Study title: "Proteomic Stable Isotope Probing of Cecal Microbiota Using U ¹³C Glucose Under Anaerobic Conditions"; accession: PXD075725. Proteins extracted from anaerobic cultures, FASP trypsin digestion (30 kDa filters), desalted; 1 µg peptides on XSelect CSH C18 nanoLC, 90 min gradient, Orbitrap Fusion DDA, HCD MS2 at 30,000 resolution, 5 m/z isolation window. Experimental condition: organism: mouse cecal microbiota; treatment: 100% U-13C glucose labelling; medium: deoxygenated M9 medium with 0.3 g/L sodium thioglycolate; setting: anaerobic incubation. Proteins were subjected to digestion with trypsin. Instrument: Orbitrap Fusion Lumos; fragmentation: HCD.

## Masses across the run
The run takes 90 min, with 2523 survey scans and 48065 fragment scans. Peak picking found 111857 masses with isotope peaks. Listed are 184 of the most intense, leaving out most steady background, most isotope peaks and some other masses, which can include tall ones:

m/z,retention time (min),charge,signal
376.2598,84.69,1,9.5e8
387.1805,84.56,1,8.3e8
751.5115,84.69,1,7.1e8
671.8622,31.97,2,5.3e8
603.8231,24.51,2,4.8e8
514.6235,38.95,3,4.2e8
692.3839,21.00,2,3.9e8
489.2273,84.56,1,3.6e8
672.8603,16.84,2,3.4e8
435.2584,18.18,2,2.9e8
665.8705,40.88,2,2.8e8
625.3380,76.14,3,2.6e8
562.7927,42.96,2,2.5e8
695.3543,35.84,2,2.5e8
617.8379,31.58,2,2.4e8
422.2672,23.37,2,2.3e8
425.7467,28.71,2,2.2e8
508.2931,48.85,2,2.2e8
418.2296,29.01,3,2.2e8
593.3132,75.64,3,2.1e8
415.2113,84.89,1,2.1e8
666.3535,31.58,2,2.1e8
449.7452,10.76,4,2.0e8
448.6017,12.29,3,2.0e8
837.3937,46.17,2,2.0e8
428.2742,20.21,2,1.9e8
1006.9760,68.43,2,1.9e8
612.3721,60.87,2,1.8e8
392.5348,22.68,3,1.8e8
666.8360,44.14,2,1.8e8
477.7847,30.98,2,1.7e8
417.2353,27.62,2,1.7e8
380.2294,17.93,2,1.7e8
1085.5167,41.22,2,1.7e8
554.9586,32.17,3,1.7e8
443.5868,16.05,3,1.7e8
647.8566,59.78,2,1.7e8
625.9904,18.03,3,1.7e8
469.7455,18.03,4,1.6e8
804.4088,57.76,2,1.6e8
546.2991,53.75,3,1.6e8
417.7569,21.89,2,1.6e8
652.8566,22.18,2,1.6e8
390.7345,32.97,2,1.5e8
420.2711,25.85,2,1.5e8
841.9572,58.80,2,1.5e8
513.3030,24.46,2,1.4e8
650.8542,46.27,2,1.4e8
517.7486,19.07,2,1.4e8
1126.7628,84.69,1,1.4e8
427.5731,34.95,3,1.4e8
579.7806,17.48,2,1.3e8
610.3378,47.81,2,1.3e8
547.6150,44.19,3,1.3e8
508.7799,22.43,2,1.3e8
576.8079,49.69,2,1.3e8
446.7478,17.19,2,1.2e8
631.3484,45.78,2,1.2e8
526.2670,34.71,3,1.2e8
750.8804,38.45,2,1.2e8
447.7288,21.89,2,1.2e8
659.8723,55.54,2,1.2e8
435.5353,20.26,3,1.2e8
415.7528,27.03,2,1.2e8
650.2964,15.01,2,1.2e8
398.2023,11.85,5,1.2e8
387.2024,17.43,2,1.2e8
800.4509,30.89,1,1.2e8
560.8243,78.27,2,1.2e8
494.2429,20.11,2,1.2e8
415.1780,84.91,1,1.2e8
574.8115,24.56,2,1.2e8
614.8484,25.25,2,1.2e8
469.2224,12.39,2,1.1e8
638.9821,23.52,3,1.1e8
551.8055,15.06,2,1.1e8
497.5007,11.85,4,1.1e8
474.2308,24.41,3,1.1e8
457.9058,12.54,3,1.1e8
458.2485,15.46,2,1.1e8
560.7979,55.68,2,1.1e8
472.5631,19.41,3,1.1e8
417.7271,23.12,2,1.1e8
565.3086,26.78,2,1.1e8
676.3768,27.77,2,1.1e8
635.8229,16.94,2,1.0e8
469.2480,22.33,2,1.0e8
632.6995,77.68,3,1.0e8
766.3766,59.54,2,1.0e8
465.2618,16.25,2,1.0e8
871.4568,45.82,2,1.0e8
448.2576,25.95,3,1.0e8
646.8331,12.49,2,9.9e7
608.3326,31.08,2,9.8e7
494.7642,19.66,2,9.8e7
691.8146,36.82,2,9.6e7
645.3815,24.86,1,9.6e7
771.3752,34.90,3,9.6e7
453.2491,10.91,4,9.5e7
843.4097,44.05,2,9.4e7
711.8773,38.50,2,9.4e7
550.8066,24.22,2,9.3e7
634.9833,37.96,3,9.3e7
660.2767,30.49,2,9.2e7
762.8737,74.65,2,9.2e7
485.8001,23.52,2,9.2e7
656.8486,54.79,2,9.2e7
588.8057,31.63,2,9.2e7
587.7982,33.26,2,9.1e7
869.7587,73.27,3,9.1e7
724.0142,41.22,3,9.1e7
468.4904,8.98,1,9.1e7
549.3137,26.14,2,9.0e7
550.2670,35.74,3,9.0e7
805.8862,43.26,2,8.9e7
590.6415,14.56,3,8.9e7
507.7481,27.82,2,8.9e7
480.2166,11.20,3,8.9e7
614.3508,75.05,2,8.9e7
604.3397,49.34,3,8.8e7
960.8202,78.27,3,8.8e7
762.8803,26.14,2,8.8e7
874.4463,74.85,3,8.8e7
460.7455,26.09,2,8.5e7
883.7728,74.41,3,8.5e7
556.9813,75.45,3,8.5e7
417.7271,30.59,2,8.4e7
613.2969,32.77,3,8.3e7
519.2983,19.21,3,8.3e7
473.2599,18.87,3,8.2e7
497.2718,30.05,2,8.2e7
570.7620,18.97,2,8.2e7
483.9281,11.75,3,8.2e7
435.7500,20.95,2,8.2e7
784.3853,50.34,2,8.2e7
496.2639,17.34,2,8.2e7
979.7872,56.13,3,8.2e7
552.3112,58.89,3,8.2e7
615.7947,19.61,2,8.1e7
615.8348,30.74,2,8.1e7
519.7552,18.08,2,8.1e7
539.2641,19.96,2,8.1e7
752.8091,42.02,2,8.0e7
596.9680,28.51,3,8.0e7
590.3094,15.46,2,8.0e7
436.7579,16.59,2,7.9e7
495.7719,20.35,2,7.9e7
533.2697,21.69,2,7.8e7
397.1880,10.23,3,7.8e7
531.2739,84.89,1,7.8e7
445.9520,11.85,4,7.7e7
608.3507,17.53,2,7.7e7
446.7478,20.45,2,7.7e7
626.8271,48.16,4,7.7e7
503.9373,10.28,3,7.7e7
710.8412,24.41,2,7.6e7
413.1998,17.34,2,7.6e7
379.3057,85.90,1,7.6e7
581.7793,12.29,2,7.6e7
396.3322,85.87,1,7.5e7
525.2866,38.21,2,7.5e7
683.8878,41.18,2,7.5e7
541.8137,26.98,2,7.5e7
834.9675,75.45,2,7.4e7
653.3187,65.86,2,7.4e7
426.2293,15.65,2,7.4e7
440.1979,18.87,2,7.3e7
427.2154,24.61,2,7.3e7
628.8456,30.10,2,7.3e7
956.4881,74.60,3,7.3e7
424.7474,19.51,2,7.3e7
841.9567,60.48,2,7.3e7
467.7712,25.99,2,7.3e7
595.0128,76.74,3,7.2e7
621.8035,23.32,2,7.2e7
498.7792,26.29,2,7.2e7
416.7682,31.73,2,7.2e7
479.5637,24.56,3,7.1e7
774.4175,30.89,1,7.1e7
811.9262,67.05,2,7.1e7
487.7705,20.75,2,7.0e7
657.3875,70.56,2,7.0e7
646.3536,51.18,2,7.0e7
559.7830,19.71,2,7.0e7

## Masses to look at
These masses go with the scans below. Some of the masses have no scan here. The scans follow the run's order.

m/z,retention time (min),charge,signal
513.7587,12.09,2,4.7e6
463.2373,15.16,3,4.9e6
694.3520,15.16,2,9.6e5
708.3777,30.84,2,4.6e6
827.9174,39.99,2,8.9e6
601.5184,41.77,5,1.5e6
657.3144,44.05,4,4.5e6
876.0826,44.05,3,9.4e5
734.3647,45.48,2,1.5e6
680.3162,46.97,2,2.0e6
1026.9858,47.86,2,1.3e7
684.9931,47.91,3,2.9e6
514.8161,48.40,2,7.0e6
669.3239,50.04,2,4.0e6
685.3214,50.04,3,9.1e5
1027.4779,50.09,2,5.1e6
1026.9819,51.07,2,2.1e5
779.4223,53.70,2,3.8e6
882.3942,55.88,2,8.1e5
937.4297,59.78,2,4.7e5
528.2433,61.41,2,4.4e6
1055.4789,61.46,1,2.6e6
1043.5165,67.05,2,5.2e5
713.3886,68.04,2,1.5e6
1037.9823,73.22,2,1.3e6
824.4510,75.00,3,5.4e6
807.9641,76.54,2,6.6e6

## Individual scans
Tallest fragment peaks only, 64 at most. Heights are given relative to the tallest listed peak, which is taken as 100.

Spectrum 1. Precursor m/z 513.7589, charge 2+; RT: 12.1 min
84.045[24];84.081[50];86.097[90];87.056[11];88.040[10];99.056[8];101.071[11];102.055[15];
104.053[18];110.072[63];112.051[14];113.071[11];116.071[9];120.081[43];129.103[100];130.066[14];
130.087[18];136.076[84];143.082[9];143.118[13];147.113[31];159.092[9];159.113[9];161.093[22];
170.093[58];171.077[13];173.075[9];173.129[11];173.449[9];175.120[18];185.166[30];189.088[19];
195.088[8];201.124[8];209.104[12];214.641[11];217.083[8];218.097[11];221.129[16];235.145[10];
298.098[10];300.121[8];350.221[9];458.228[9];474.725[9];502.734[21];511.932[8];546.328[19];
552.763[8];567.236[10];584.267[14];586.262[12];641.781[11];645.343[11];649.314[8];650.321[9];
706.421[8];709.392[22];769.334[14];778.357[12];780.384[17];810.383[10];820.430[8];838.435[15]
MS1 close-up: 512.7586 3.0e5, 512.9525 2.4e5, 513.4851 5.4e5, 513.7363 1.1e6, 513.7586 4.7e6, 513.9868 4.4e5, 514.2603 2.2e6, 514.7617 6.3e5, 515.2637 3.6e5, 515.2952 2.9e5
Matches:
* TSEYGTQLK [99%]
Assignments: [(129.103, "y1-H2O"), (86.097, "imm(L/I)"), (136.076, "imm(Y)"), (84.081, "imm(K-NH3)"), (147.113, "y1"), (84.045, "imm(E-H2O)"), (709.392, "y6"), (161.093, "a2"), (189.088, "b2"), (546.328, "y5"), (130.087, "y1-NH3"), (838.435, "y7"), (102.055, "imm(E)"), (171.077, "b2-H2O"), (101.071, "imm(Q)"), (820.430, "y7-H2O"), (300.121, "b3-H2O")]

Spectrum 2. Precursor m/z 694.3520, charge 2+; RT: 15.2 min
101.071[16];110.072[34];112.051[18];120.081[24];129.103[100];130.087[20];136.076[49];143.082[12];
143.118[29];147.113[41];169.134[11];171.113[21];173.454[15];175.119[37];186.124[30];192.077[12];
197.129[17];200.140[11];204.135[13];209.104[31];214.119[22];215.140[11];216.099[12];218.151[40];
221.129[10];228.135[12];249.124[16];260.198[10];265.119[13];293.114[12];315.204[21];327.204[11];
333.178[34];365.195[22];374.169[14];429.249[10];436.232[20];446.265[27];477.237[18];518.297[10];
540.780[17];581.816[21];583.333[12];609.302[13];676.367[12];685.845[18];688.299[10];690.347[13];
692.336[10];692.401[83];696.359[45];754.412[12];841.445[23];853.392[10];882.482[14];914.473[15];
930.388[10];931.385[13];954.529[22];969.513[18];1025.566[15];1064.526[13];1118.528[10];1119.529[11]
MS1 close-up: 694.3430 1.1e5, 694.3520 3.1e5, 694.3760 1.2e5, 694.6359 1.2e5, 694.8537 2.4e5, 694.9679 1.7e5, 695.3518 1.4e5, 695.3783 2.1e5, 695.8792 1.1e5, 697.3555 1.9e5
Matches:
* AVVGANWGDEGKGK [99%]
Assignments: [(129.103, "y1-H2O"), (147.113, "y1"), (186.124, "y2-H2O"), (143.118, "a2"), (315.204, "y3-NH3"), (171.113, "b2"), (130.087, "y1-NH3"), (685.845, "precursor-NH3 2+"), (204.135, "y2"), (690.347, "y7"), (609.302, "y12 2+"), (1119.529, "y11 isotope"), (327.204, "b4"), (518.297, "y5"), (853.392, "b9-NH3"), (1118.528, "y11")]

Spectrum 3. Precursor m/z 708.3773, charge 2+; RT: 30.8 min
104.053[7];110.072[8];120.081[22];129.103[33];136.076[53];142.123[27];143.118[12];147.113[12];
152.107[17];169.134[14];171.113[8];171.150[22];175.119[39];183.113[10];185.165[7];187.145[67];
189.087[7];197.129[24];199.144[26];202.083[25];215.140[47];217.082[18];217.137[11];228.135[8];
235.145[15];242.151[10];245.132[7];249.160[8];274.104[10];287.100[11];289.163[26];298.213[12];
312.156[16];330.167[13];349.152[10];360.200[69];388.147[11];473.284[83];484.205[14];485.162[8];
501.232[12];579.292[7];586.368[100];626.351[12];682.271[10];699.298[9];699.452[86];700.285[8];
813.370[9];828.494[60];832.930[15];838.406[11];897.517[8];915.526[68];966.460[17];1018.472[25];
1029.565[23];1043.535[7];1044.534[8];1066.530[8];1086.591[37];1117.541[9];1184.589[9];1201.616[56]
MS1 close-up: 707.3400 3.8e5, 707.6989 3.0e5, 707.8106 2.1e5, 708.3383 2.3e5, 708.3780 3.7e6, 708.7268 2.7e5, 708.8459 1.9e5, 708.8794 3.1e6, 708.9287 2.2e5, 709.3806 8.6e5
Matches:
* LTDGNSEIILANR [99%]
Assignments: [(586.368, "y5"), (699.452, "y6"), (473.284, "y4"), (360.200, "y3"), (915.526, "y8"), (187.145, "a2"), (828.494, "y7"), (1201.616, "y11"), (215.140, "b2"), (175.119, "y1"), (1086.591, "y10"), (289.163, "y2"), (202.083, "internal NS"), (197.129, "b2-H2O"), (1029.565, "y9"), (217.082, "internal TD"), (312.156, "b3-H2O"), (484.205, "b5-NH3"), (330.167, "b3"), (501.232, "b5"), (298.213, "internal ILA"), (388.147, "internal TDGN"), (287.100, "internal DGN"), (274.104, "internal TDG"), (699.298, "b7-H2O"), (1184.589, "y11-NH3"), (813.370, "b8-NH3"), (700.285, "b7-NH3"), (897.517, "y8-H2O"), (189.087, "internal TD-CO")]

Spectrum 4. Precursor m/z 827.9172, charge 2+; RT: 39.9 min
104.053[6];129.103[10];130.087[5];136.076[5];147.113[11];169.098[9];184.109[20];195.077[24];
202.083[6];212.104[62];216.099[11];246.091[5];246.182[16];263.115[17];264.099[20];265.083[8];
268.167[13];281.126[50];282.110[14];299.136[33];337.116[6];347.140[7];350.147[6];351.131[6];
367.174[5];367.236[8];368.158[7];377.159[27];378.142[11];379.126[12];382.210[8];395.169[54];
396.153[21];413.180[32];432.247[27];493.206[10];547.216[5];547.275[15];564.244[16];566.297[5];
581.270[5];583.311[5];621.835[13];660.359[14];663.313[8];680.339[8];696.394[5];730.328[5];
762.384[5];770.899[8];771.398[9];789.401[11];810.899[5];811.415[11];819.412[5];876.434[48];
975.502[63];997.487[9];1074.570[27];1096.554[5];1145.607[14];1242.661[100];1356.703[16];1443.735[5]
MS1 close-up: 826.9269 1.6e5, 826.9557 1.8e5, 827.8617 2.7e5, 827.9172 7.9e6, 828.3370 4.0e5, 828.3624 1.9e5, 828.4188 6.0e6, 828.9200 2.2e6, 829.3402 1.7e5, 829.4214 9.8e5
Matches:
* NPSNPAVVSEIDGEVK [99%]
Assignments: [(1242.661, "y12"), (975.502, "y9"), (212.104, "b2"), (395.169, "b4-H2O"), (281.126, "b3-H2O"), (876.434, "y8"), (299.136, "b3"), (413.180, "b4"), (432.247, "y4"), (1074.570, "y10"), (195.077, "b2-NH3"), (396.153, "b4-NH3"), (184.109, "a2"), (1356.703, "y13"), (564.244, "b6-NH3"), (246.182, "y2"), (547.275, "y5"), (660.359, "y6"), (1145.607, "y11"), (282.110, "b3-NH3"), (621.835, "y12 2+"), (268.167, "internal PAV"), (789.401, "y7"), (147.113, "y1"), (493.206, "b5-NH3"), (129.103, "y1-H2O"), (169.098, "internal PA"), (771.398, "y7-H2O"), (367.236, "internal PAVV"), (680.339, "b7"), (663.313, "b7-NH3"), (382.210, "internal NPAV"), (770.899, "y15 2+"), (202.083, "internal SN"), (1443.735, "y14"), (581.270, "b6"), (819.412, "precursor-NH3 2+"), (566.297, "internal PSNPAV"), (130.087, "y1-NH3"), (583.311, "internal PAVVSE"), (762.384, "b8-NH3")]

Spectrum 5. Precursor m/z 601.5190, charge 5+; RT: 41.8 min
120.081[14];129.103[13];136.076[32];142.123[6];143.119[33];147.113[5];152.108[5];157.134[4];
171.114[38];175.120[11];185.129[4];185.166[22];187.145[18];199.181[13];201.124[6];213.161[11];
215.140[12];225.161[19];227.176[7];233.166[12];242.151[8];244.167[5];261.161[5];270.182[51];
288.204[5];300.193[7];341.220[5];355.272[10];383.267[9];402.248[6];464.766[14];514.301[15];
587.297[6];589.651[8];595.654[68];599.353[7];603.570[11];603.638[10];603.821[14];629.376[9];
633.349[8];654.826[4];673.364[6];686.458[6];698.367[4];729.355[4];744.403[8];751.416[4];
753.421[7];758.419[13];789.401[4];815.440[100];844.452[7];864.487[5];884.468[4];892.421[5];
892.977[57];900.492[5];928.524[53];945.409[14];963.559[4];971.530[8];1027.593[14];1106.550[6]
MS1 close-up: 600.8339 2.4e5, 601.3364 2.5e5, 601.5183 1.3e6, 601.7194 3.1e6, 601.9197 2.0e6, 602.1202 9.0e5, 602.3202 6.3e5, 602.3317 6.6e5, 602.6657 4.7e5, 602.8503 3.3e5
Matches:
* LTNGKEVNSYIPGEGHNLQEHSIVLVR [90%]
Assignments: [(595.654, "y16 3+"), (892.977, "y16 2+"), (136.076, "imm(Y)"), (187.145, "a2"), (514.301, "b5"), (215.140, "b2"), (175.120, "y1"), (633.349, "y17 3+"), (300.193, "internal SIV"), (844.452, "y15 2+"), (686.458, "y6"), (1106.550, "b10"), (751.416, "y13 2+"), (884.468, "y16-NH3 2+")]

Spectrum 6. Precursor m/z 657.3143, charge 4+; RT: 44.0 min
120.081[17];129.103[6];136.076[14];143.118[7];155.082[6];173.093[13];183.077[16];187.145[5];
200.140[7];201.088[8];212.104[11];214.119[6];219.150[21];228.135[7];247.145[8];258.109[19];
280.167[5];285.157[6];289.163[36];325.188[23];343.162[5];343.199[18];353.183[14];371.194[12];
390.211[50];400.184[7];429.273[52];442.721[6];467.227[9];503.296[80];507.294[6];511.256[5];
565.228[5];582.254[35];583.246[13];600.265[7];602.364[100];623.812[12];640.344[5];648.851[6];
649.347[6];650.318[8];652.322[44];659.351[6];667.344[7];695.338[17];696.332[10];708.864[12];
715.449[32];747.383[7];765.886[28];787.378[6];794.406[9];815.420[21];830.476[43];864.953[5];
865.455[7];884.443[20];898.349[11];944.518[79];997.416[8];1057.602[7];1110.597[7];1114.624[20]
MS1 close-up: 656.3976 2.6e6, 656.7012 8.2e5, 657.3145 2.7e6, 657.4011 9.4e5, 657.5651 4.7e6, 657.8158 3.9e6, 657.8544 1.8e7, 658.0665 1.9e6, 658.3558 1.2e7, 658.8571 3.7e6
Matches:
* VFEEDDYVVNIGPQHPSTHGVMR [90%]
Assignments: [(652.322, "y12 2+"), (765.886, "y14 2+"), (219.150, "a2"), (815.420, "y15 2+"), (884.443, "y8"), (120.081, "imm(F)"), (136.076, "imm(Y)"), (708.864, "y13 2+"), (623.812, "y11 2+"), (898.349, "b7"), (247.145, "b2"), (997.416, "b8"), (865.455, "y16 2+ isotope"), (285.157, "internal NIG"), (442.721, "y8 2+"), (511.256, "y9 2+"), (864.953, "y16 2+")]

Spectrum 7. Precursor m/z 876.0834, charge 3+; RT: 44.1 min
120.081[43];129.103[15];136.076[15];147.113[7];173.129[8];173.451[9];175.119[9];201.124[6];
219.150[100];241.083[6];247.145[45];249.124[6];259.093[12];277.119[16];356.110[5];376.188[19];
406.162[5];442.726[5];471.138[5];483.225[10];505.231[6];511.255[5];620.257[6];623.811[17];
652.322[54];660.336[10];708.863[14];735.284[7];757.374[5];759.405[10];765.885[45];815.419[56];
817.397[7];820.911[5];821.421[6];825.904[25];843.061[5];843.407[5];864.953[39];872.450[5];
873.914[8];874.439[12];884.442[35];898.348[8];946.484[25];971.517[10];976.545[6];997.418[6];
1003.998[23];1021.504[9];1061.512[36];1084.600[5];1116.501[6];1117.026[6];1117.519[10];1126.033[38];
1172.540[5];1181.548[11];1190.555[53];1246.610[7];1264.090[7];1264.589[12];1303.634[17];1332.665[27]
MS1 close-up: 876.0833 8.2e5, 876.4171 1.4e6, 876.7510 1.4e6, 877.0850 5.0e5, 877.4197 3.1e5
Same neutral mass as scan 6, at another charge and at about the same time. Shared peaks include scan 6's y8 2+, y9 2+, y11 2+, y12 2+, y13 2+, y14 2+, y15 2+ and y16 2+.
Matches:
* VFEEDDYVVNIGPQHPSTHGVMR [99%]
Assignments: [(219.150, "a2"), (815.419, "y15 2+"), (652.322, "y12 2+"), (1190.555, "y21 2+"), (765.885, "y14 2+"), (247.145, "b2"), (120.081, "imm(F)"), (864.953, "y16 2+"), (1126.033, "y20 2+"), (1061.512, "y19 2+"), (884.442, "y8"), (946.484, "y17 2+"), (1003.998, "y18 2+"), (376.188, "b3"), (623.811, "y11 2+"), (1303.634, "y12"), (277.119, "internal FE"), (136.076, "imm(Y)"), (708.863, "y13 2+"), (1264.589, "y22 2+ isotope"), (259.093, "internal EE"), (1181.548, "y21-H2O 2+"), (1117.519, "y20-NH3 2+"), (175.119, "y1"), (1021.504, "y9"), (898.348, "b7"), (1246.610, "y11"), (1264.090, "y22 2+"), (735.284, "b6"), (249.124, "internal FE-CO"), (1117.026, "y20-H2O 2+"), (505.231, "b4"), (241.083, "internal EE-H2O"), (997.418, "b8"), (620.257, "b5"), (757.374, "y14-NH3 2+"), (511.255, "y9 2+"), (406.162, "internal FEE"), (843.061, "y22 3+"), (442.726, "y8 2+")]

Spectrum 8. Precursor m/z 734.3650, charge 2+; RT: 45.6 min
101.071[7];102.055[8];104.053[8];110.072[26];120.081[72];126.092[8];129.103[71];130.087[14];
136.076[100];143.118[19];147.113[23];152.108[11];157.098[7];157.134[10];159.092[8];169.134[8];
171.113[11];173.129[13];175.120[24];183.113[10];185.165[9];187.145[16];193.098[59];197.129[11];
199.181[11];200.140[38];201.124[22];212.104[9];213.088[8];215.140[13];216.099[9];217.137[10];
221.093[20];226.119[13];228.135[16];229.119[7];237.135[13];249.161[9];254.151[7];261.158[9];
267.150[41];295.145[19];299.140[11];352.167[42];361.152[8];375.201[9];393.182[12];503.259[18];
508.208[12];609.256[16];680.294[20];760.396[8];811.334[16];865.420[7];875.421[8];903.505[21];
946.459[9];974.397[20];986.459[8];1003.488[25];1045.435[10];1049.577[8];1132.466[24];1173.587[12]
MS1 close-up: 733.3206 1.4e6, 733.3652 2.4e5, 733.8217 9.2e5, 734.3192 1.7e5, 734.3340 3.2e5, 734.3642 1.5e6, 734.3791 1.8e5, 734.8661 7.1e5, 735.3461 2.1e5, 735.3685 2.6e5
Matches:
* FFGLGADGTVGANKN [99%]
Assignments: [(120.081, "imm(F)"), (352.167, "b3"), (267.150, "a2"), (1003.488, "y11"), (295.145, "b2"), (503.259, "y5"), (228.135, "internal GLG"), (1173.587, "y13"), (946.459, "y10"), (375.201, "y3"), (261.158, "y2"), (986.459, "y11-NH3"), (760.396, "y8"), (875.421, "y9")]

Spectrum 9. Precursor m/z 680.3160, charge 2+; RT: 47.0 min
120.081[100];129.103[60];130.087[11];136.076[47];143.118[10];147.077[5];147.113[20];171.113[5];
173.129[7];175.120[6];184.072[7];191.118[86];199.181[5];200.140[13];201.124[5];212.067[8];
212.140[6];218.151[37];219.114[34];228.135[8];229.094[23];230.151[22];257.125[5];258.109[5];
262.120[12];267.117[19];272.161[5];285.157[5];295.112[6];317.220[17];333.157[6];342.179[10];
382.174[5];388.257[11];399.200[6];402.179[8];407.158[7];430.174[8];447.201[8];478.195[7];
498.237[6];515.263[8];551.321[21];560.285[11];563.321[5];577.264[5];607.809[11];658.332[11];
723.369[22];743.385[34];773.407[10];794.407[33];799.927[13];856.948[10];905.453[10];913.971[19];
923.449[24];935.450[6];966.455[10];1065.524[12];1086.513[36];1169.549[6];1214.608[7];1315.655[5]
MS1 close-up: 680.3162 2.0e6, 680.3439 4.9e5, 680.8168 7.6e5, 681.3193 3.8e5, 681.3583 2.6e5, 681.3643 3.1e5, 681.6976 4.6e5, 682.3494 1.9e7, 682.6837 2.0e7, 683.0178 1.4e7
Matches:
* YMVDDEVGYLR [40%]
* anything else [60%]
Assignments: [(136.076, "imm(Y)"), (267.117, "a2"), (1065.524, "y9"), (966.455, "y8"), (295.112, "b2"), (175.120, "y1")]

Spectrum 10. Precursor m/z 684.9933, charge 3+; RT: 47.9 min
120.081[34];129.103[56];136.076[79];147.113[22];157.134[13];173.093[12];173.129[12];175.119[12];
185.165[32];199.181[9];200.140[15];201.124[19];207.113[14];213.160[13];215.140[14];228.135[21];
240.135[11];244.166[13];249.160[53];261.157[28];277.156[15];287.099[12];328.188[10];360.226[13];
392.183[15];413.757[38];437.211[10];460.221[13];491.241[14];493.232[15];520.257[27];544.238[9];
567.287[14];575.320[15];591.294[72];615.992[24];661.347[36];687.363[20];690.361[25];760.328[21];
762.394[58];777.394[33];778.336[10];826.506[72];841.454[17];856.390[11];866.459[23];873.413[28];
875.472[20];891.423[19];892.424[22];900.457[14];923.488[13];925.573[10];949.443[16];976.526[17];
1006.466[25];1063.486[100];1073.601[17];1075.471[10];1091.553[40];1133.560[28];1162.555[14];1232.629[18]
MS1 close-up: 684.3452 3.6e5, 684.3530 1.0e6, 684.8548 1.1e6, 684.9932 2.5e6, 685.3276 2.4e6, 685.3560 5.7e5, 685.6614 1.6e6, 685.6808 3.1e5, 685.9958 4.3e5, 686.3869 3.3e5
Matches:
* ATENGAFSLVGGGDSVAC[+57.0215]VNK [99%]
Assignments: [(1063.486, "y11"), (591.294, "y5"), (129.103, "y1-H2O"), (120.081, "imm(F)"), (777.394, "y7"), (261.157, "y2"), (873.413, "b9-H2O"), (520.257, "y4"), (1006.466, "y10"), (690.361, "y6"), (892.424, "y8"), (147.113, "y1"), (760.328, "b8-H2O"), (891.423, "b9"), (949.443, "y9"), (1162.555, "y12"), (360.226, "y3"), (287.099, "internal GGGD"), (173.093, "b2"), (778.336, "b8"), (544.238, "b6")]
Another precursor seems to contribute: LYDTLTGIQMGR/2 at m/z 684.35, with y1 175.119, b2 277.156, b3 392.183, y4 491.241, b4 493.232, y6 661.347, y7 762.394, y9 976.526, y10 1091.553

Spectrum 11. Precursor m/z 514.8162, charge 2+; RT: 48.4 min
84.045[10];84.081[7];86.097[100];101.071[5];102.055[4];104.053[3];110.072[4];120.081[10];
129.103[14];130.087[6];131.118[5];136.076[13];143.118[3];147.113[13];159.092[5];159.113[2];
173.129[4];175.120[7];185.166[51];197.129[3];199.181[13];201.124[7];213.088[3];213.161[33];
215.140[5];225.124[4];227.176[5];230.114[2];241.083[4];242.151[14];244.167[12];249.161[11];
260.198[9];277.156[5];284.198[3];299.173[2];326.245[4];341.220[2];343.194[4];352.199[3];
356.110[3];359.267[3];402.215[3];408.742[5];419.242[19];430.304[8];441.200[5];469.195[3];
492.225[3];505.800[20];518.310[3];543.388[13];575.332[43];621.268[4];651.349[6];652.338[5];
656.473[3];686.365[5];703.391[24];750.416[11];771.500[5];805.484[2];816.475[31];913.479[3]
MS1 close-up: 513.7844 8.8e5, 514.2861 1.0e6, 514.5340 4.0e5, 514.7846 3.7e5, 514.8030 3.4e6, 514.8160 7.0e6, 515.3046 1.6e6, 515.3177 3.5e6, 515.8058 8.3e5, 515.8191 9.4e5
Matches:
* LVLQGVPFR [99%]
Assignments: [(86.097, "imm(L/I)"), (185.166, "a2"), (575.332, "y5"), (213.161, "b2"), (816.475, "y7"), (703.391, "y6"), (419.242, "y3"), (242.151, "internal LQ"), (120.081, "imm(F)"), (84.045, "imm(Q-NH3)"), (175.120, "y1"), (408.742, "y7 2+"), (686.365, "y6-NH3"), (101.071, "imm(Q)"), (326.245, "b3"), (402.215, "y3-NH3"), (197.129, "internal VP"), (518.310, "y4"), (352.199, "y6 2+"), (299.173, "internal LQG"), (341.220, "internal VLQ")]

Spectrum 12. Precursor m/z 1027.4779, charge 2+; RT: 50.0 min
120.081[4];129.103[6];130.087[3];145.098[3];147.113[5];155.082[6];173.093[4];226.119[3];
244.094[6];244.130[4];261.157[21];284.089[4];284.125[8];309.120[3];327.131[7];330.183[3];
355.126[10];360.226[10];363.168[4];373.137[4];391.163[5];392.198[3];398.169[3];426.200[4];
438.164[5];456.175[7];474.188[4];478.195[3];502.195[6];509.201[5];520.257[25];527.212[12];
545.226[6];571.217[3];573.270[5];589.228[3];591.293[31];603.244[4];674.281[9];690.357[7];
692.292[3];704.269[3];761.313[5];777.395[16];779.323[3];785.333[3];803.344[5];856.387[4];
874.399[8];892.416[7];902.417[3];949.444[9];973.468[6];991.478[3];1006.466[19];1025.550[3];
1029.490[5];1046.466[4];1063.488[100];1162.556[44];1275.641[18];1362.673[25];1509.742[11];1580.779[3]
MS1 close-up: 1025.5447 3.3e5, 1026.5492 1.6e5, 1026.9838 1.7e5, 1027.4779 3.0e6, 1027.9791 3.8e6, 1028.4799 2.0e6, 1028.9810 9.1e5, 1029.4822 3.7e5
Against scan 10, the neutral mass is about 0.98 Da heavier. The peaks in common include that scan's y3, y4, y5, y6, y7, y9, y10 and y11. Shifted by that mass: that scan's b6 to 545.226, b8 to 779.323, b9 to 892.416.
Matches:
* ATEN[+0.9840]GAFSLVGGGDSVAC[+57.0215]VNK [90%]
Assignments: [(1063.488, "y11"), (591.293, "y5"), (1362.673, "y14"), (520.257, "y4"), (261.157, "y2"), (1006.466, "y10"), (1275.641, "y13"), (777.395, "y7"), (527.212, "b6-H2O"), (1509.742, "y15"), (360.226, "y3"), (674.281, "b7-H2O"), (949.444, "y9"), (874.399, "b9-H2O"), (284.125, "b3-H2O"), (456.175, "b5-H2O"), (892.416, "b9"), (690.357, "y6"), (545.226, "b6"), (155.082, "b2-H2O"), (973.468, "b10-H2O"), (129.103, "y1-H2O"), (244.094, "internal N[+0.9840]GA"), (761.313, "b8-H2O"), (573.270, "y12-NH3 2+"), (391.163, "internal N[+0.9840]GAF"), (147.113, "y1"), (474.188, "b5"), (120.081, "imm(F)"), (363.168, "internal GAFS"), (373.137, "internal EN[+0.9840]GA"), (173.093, "b2"), (244.130, "y2-NH3"), (1046.466, "y11-NH3"), (1580.779, "y16"), (692.292, "b7"), (991.478, "b10"), (145.098, "a2"), (130.087, "y1-NH3"), (779.323, "b8")]

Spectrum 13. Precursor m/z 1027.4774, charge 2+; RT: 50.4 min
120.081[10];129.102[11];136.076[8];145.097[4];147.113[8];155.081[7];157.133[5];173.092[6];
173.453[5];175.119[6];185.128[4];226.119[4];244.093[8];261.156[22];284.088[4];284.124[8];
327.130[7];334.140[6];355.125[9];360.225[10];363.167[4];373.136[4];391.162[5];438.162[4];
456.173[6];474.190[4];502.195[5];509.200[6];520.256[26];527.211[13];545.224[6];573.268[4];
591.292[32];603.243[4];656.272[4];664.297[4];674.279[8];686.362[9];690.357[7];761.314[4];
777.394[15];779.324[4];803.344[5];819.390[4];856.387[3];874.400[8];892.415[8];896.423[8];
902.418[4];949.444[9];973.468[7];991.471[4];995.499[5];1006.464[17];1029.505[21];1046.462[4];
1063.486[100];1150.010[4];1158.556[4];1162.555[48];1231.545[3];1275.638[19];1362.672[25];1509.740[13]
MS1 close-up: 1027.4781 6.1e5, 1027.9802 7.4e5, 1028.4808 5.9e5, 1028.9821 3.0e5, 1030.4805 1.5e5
The same precursor as scan 12 and at about the same time. The peaks in common include that scan's y6, y7, y9, y10, y11, y13, y14 and y15.
Matches:
* ATEN[+0.9840]GAFSLVGGGDSVAC[+57.0215]VNK [98%]
Assignments: [(1063.486, "y11"), (591.292, "y5"), (520.256, "y4"), (1362.672, "y14"), (261.156, "y2"), (1275.638, "y13"), (1006.464, "y10"), (777.394, "y7"), (1509.740, "y15"), (527.211, "b6-H2O"), (129.102, "y1-H2O"), (360.225, "y3"), (120.081, "imm(F)"), (949.444, "y9"), (147.113, "y1"), (674.279, "b7-H2O"), (284.124, "b3-H2O"), (874.400, "b9-H2O"), (244.093, "internal N[+0.9840]GA"), (892.415, "b9"), (690.357, "y6"), (973.468, "b10-H2O"), (155.081, "b2-H2O"), (545.224, "b6"), (456.173, "b5-H2O"), (173.092, "b2"), (391.162, "internal N[+0.9840]GAF"), (573.268, "y12-NH3 2+"), (363.167, "internal GAFS"), (761.314, "b8-H2O"), (991.471, "b10"), (779.324, "b8"), (1046.462, "y11-NH3"), (373.136, "internal EN[+0.9840]GA"), (474.190, "b5"), (145.097, "a2")]

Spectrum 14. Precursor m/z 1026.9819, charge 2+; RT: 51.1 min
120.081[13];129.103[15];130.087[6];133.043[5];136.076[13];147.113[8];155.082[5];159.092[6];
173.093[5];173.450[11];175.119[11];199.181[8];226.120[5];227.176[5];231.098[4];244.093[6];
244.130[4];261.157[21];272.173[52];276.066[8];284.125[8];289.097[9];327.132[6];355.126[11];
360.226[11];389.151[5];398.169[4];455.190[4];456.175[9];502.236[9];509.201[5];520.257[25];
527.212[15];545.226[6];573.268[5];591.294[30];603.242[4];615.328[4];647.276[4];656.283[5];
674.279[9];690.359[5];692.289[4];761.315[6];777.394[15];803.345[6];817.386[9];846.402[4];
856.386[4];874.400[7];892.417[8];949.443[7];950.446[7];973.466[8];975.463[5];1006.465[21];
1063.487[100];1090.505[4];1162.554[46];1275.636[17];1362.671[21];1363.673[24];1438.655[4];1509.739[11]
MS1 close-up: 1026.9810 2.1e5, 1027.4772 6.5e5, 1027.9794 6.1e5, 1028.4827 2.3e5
The same neutral mass as scan 10, in a different charge state, but 3 min later. Recurring here: that scan's y5, y6, y7, y8, y9, y10, y11 and y12.
Matches:
* ATENGAFSLVGGGDSVAC[+57.0215]VNK [99%]
Assignments: [(1063.487, "y11"), (1162.554, "y12"), (591.294, "y5"), (520.257, "y4"), (1363.673, "y14 isotope"), (261.157, "y2"), (1362.671, "y14"), (1006.465, "y10"), (1275.636, "y13"), (129.103, "y1-H2O"), (777.394, "y7"), (527.212, "b6-NH3"), (120.081, "imm(F)"), (1509.739, "y15"), (360.226, "y3"), (456.175, "b5-NH3"), (674.279, "b7-NH3"), (892.417, "y8"), (973.466, "b10-NH3"), (284.125, "b3-H2O"), (147.113, "y1"), (950.446, "y9 isotope"), (949.443, "y9"), (874.400, "b9-NH3"), (130.087, "y1-NH3"), (244.093, "internal EN"), (761.315, "b8-NH3"), (690.359, "y6"), (173.093, "b2"), (133.043, "imm(C(cam))"), (155.082, "b2-H2O"), (573.268, "y12-NH3 2+"), (244.130, "y2-NH3"), (398.169, "b4-H2O"), (231.098, "internal TE"), (455.190, "b5-H2O")]

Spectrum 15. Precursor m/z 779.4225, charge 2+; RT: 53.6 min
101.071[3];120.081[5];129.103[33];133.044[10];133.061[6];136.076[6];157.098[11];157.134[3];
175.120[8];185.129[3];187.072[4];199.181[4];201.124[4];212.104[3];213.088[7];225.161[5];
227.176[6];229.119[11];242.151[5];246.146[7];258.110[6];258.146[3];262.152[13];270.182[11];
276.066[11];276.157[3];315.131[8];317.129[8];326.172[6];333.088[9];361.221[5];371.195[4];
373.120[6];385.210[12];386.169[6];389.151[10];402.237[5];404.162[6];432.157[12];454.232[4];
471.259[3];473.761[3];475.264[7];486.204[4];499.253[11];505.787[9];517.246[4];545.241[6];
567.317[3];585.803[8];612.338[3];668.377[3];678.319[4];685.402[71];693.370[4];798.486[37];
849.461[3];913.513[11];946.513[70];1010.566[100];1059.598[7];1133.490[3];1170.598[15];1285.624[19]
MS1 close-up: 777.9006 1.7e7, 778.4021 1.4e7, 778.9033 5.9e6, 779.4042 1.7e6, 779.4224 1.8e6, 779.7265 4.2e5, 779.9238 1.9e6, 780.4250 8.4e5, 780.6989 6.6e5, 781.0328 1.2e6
Matches:
* IAGEQLPGVFNVSAR [98%]
Assignments: [(946.513, "y9"), (499.253, "b5"), (175.120, "y1"), (1059.598, "y10"), (242.151, "b3"), (120.081, "imm(F)"), (693.370, "y6"), (371.195, "b4"), (849.461, "y8"), (471.259, "a5"), (157.134, "a2"), (185.129, "b2"), (612.338, "b6"), (473.761, "y9 2+"), (101.071, "imm(Q)")]

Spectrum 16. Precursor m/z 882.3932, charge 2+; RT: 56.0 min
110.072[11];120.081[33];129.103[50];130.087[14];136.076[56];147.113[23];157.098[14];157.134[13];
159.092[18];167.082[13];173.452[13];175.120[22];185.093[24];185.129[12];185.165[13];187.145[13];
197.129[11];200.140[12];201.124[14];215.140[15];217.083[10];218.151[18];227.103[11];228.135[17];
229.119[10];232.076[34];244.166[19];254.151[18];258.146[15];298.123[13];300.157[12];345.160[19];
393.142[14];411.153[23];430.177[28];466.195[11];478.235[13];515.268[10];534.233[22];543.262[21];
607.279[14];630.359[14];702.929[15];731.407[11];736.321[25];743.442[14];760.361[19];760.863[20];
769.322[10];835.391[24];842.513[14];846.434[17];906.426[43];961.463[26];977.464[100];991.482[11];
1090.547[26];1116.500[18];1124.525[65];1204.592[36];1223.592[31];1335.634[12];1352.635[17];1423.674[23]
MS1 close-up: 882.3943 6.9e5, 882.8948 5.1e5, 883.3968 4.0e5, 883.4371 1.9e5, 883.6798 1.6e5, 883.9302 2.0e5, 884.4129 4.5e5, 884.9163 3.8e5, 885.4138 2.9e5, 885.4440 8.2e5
Matches:
* EDPSMNIAAVEEMEAK [99%]
Assignments: [(977.464, "y9"), (129.103, "y1-H2O"), (906.426, "y8"), (1204.592, "y11"), (430.177, "internal PSMN"), (1090.547, "y10"), (736.321, "y6"), (835.391, "y7"), (147.113, "y1"), (411.153, "b4-H2O"), (543.262, "internal PSMNI"), (760.863, "y14 2+ isotope"), (760.361, "y14 2+"), (218.151, "y2"), (130.087, "y1-NH3"), (201.124, "y2-NH3"), (607.279, "y5"), (478.235, "y4"), (200.140, "y2-H2O"), (300.157, "internal AVE"), (1335.634, "y12"), (769.322, "b7-H2O"), (217.083, "a2")]

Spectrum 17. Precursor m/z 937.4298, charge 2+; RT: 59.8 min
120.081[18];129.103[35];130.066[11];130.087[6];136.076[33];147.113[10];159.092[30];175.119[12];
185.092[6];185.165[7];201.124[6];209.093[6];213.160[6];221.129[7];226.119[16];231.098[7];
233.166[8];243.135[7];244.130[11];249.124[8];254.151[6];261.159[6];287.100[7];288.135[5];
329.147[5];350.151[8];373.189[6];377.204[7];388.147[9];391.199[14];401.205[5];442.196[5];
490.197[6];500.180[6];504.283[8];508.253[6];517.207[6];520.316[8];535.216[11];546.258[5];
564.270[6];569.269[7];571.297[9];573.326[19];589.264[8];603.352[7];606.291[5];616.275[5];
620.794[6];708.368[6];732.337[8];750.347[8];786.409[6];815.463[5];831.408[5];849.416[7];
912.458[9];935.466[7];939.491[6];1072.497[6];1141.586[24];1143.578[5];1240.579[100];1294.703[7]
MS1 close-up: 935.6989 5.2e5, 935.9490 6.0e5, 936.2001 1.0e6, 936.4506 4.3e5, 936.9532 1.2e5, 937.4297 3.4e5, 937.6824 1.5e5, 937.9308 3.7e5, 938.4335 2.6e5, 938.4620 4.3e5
Matches:
* FTGNDVPAC[+57.0215]GFSIGFER [99%]
Assignments: [(1240.579, "y11"), (120.081, "imm(F)"), (175.119, "y1"), (535.216, "b5"), (388.147, "internal TGND"), (912.458, "y8"), (249.124, "b2"), (221.129, "a2"), (287.100, "internal GND"), (1072.497, "y9"), (517.207, "b5-H2O"), (620.794, "y11 2+"), (508.253, "y4"), (708.368, "y6"), (288.135, "b3-H2O"), (616.275, "b6-H2O"), (329.147, "internal NDV")]

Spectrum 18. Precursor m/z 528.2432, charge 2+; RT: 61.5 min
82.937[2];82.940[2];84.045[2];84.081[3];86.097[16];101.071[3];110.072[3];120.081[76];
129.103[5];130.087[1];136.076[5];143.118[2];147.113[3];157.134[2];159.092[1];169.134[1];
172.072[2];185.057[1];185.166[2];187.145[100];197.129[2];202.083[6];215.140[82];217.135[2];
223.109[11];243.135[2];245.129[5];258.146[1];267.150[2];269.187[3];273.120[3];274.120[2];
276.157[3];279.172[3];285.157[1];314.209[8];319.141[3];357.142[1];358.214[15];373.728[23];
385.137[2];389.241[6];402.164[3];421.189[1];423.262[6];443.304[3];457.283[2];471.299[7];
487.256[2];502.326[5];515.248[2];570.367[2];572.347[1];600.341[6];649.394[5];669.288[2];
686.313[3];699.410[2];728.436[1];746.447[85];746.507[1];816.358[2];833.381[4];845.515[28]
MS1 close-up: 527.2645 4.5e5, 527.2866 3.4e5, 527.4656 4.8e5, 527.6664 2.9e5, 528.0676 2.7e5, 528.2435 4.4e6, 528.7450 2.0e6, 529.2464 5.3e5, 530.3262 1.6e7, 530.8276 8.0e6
Matches:
* SNAELGNFFG [99%]
Assignments: [(120.081, "imm(F)"), (86.097, "imm(L/I)"), (223.109, "y2"), (202.083, "b2"), (833.381, "b8"), (273.120, "b3"), (402.164, "b4"), (319.141, "internal GNF"), (686.313, "b7"), (816.358, "b8-NH3"), (669.288, "b7-NH3"), (515.248, "b5"), (84.045, "imm(E-H2O)"), (487.256, "a5"), (385.137, "b4-NH3"), (285.157, "internal LGN"), (185.057, "b2-NH3")]

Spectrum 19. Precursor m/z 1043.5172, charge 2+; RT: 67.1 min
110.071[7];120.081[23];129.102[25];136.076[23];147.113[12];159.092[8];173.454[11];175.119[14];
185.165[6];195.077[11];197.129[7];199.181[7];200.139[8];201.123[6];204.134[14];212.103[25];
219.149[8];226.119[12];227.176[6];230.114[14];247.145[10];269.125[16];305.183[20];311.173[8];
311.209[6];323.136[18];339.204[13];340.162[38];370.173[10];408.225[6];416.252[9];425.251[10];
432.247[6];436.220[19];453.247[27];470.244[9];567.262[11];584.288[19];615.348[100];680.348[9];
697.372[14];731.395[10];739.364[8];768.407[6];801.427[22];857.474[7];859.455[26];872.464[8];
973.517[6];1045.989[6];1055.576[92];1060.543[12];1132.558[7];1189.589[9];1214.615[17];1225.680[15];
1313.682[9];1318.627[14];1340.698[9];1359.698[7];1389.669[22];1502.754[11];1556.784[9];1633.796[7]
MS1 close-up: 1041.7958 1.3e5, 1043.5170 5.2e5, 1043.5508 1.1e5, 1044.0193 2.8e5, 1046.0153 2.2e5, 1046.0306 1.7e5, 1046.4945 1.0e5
Matches:
* NPGAIMIAEESTAWPNVTGK [99%]
Assignments: [(615.348, "y6"), (340.162, "b4"), (453.247, "b5"), (212.103, "b2"), (129.102, "y1-H2O"), (801.427, "y7"), (1389.669, "y13"), (305.183, "y3"), (584.288, "b6"), (436.220, "b5-NH3"), (323.136, "b4-NH3"), (269.125, "b3"), (204.134, "y2"), (1318.627, "y12"), (697.372, "b7"), (339.204, "internal PGAI"), (226.119, "internal PGA"), (1060.543, "y10"), (147.113, "y1"), (567.262, "b6-NH3"), (195.077, "b2-NH3"), (1502.754, "y14"), (425.251, "a5"), (470.244, "internal PGAIM"), (680.348, "b7-NH3"), (1189.589, "y11"), (159.092, "imm(W)"), (311.173, "internal PNV"), (872.464, "y8"), (1633.796, "y15"), (768.407, "b8"), (973.517, "y9"), (201.123, "internal VT")]

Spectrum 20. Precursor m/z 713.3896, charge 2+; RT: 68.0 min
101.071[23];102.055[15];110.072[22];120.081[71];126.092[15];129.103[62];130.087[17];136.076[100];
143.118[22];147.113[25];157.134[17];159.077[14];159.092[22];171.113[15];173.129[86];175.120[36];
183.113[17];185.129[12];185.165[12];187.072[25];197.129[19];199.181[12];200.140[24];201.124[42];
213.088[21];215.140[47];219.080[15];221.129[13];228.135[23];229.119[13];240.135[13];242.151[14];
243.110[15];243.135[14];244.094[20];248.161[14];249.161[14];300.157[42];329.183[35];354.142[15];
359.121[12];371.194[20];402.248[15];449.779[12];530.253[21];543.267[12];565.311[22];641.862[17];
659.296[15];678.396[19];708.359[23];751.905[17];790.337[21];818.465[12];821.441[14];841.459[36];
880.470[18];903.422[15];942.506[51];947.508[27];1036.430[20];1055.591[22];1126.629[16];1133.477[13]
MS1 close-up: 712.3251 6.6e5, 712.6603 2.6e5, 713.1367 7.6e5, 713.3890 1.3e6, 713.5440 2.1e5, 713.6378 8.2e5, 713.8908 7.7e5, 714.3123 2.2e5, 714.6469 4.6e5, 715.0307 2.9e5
Matches:
* GEIALTYIYGIGR [99%]
Assignments: [(136.076, "imm(Y)"), (942.506, "y8"), (300.157, "b3"), (175.120, "y1"), (841.459, "y7"), (187.072, "b2"), (228.135, "internal GIG"), (565.311, "y5"), (1055.591, "y9"), (371.194, "b4"), (678.396, "y6"), (1126.629, "y10"), (102.055, "imm(E)"), (402.248, "y4"), (159.077, "a2")]

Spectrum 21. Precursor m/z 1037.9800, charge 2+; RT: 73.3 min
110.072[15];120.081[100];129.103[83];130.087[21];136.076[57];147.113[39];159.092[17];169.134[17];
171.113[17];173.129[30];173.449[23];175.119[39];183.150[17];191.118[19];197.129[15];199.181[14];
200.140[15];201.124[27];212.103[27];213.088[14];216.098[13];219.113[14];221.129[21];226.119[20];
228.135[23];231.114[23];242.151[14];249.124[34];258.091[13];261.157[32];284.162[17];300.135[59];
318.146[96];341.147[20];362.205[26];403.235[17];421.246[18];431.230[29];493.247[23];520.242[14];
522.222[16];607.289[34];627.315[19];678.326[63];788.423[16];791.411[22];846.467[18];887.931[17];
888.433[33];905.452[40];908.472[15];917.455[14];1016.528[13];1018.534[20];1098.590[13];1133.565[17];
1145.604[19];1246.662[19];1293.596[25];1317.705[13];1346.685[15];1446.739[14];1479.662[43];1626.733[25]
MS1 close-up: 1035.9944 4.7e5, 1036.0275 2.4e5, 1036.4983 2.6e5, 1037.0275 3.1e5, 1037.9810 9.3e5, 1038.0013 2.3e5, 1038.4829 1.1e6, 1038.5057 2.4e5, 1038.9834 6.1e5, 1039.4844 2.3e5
Matches:
* FTSIFGEC[+57.0215]DINIANMTNK [99%]
Assignments: [(120.081, "imm(F)"), (318.146, "b3-H2O"), (129.103, "y1-H2O"), (678.326, "y6"), (1479.662, "y13"), (905.452, "y8"), (147.113, "y1"), (249.124, "b2"), (607.289, "y5"), (888.433, "y8-NH3"), (261.157, "y2"), (173.129, "internal SI-CO"), (431.230, "b4-H2O"), (201.124, "internal SI"), (362.205, "y3"), (1293.596, "y11"), (1626.733, "y14"), (231.114, "b2-H2O"), (493.247, "y4"), (228.135, "internal IN"), (791.411, "y7"), (221.129, "a2"), (130.087, "y1-NH3"), (1018.534, "y9"), (1133.565, "y10"), (200.140, "internal IN-CO"), (216.098, "internal TN")]

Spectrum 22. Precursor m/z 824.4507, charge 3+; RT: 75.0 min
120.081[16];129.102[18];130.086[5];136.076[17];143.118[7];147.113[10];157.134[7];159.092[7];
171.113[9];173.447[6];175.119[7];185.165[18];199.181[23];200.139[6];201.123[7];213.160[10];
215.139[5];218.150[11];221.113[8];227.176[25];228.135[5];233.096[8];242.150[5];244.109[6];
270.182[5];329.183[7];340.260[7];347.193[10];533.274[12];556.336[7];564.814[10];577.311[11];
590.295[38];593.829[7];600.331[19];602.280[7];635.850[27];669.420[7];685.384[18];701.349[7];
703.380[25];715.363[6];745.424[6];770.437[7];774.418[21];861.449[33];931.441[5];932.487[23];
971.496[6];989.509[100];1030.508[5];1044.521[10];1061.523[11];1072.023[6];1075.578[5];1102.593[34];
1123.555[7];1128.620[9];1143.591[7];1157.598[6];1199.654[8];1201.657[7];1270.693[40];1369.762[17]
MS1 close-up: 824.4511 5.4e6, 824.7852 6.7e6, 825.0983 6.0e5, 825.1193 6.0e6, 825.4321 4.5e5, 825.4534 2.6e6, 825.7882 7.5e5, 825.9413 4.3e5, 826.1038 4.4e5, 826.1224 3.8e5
Matches:
* ILLSELKESDAAVLGASALGWEAK [99%]
Assignments: [(989.509, "y10"), (1270.693, "b12"), (590.295, "y5"), (1102.593, "y11"), (861.449, "y8"), (635.850, "b12 2+"), (227.176, "b2"), (703.380, "y6"), (199.181, "a2"), (932.487, "y9"), (774.418, "y7"), (600.331, "b11 2+"), (129.102, "y1-H2O"), (185.165, "internal VL-CO"), (685.384, "b13 2+"), (1369.762, "b13"), (533.274, "y4"), (218.150, "y2"), (147.113, "y1"), (347.193, "y3"), (564.814, "b10 2+"), (213.160, "internal VL"), (1128.620, "b10"), (171.113, "internal AV"), (1199.654, "b11"), (329.183, "y3-H2O"), (159.092, "imm(W)"), (669.420, "b6"), (770.437, "b15 2+"), (1201.657, "y12"), (201.123, "y2-NH3"), (340.260, "b3"), (556.336, "b5"), (143.118, "internal AV-CO"), (244.109, "internal GW"), (200.139, "y2-H2O"), (971.496, "y10-H2O"), (130.086, "y1-NH3"), (270.182, "internal VLG"), (242.150, "internal AAV")]

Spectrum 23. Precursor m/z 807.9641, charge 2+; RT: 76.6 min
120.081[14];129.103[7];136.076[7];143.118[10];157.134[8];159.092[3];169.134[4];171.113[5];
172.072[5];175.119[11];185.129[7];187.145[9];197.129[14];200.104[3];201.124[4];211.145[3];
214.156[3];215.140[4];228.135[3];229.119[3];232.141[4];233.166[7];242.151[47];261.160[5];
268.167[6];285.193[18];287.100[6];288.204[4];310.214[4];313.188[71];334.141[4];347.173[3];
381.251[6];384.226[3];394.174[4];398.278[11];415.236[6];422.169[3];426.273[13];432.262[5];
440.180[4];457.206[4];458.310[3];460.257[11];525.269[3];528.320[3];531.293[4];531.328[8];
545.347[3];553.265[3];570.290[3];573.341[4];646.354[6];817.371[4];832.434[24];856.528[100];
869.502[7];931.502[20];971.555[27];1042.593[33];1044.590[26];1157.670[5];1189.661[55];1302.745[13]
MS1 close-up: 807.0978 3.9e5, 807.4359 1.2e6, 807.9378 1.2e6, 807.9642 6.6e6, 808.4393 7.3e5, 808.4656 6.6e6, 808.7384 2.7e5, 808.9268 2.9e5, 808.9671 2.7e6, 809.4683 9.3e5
Matches:
* GALAIFADPSTLAVLR [99%]
Assignments: [(856.528, "y8"), (313.188, "b4"), (1189.661, "y11"), (242.151, "b3"), (1042.593, "y10"), (971.555, "y9"), (285.193, "a4"), (120.081, "imm(F)"), (197.129, "internal TL-H2O"), (1302.745, "y12"), (426.273, "b5"), (398.278, "a5"), (175.119, "y1"), (143.118, "internal AV-CO"), (187.145, "internal TL-CO"), (157.134, "internal AL-CO"), (185.129, "internal AL"), (233.166, "internal IF-CO"), (171.113, "internal AV"), (261.160, "internal IF"), (334.141, "internal FAD"), (215.140, "internal TL"), (288.204, "y2"), (573.341, "b6"), (214.156, "a3"), (458.310, "y4"), (545.347, "a6")]

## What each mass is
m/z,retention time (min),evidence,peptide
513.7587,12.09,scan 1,TSEYGTQLK
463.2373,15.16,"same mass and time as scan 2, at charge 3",AVVGANWGDEGKGK
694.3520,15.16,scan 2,AVVGANWGDEGKGK
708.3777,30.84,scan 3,LTDGNSEIILANR
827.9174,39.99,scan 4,NPSNPAVVSEIDGEVK
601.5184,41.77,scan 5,LTNGKEVNSYIPGEGHNLQEHSIVLVR
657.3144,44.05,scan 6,VFEEDDYVVNIGPQHPSTHGVMR
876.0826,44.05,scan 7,VFEEDDYVVNIGPQHPSTHGVMR
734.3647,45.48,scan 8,FFGLGADGTVGANKN
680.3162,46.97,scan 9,YMVDDEVGYLR (only a guess)
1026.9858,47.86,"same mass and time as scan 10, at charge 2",ATENGAFSLVGGGDSVAC[+57.0215]VNK
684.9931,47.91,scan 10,ATENGAFSLVGGGDSVAC[+57.0215]VNK
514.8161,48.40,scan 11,LVLQGVPFR
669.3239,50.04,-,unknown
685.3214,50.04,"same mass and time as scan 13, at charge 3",ATEN[+0.9840]GAFSLVGGGDSVAC[+57.0215]VNK
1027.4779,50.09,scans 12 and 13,ATEN[+0.9840]GAFSLVGGGDSVAC[+57.0215]VNK
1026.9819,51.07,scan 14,ATENGAFSLVGGGDSVAC[+57.0215]VNK
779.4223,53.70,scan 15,IAGEQLPGVFNVSAR
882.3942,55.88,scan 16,EDPSMNIAAVEEMEAK
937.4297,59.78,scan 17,FTGNDVPAC[+57.0215]GFSIGFER
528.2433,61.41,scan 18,SNAELGNFFG
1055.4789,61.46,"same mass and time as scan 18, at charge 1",SNAELGNFFG
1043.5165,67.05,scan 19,NPGAIMIAEESTAWPNVTGK
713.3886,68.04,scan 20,GEIALTYIYGIGR
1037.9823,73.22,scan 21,FTSIFGEC[+57.0215]DINIANMTNK
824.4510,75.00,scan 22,ILLSELKESDAAVLGASALGWEAK
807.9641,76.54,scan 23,GALAIFADPSTLAVLR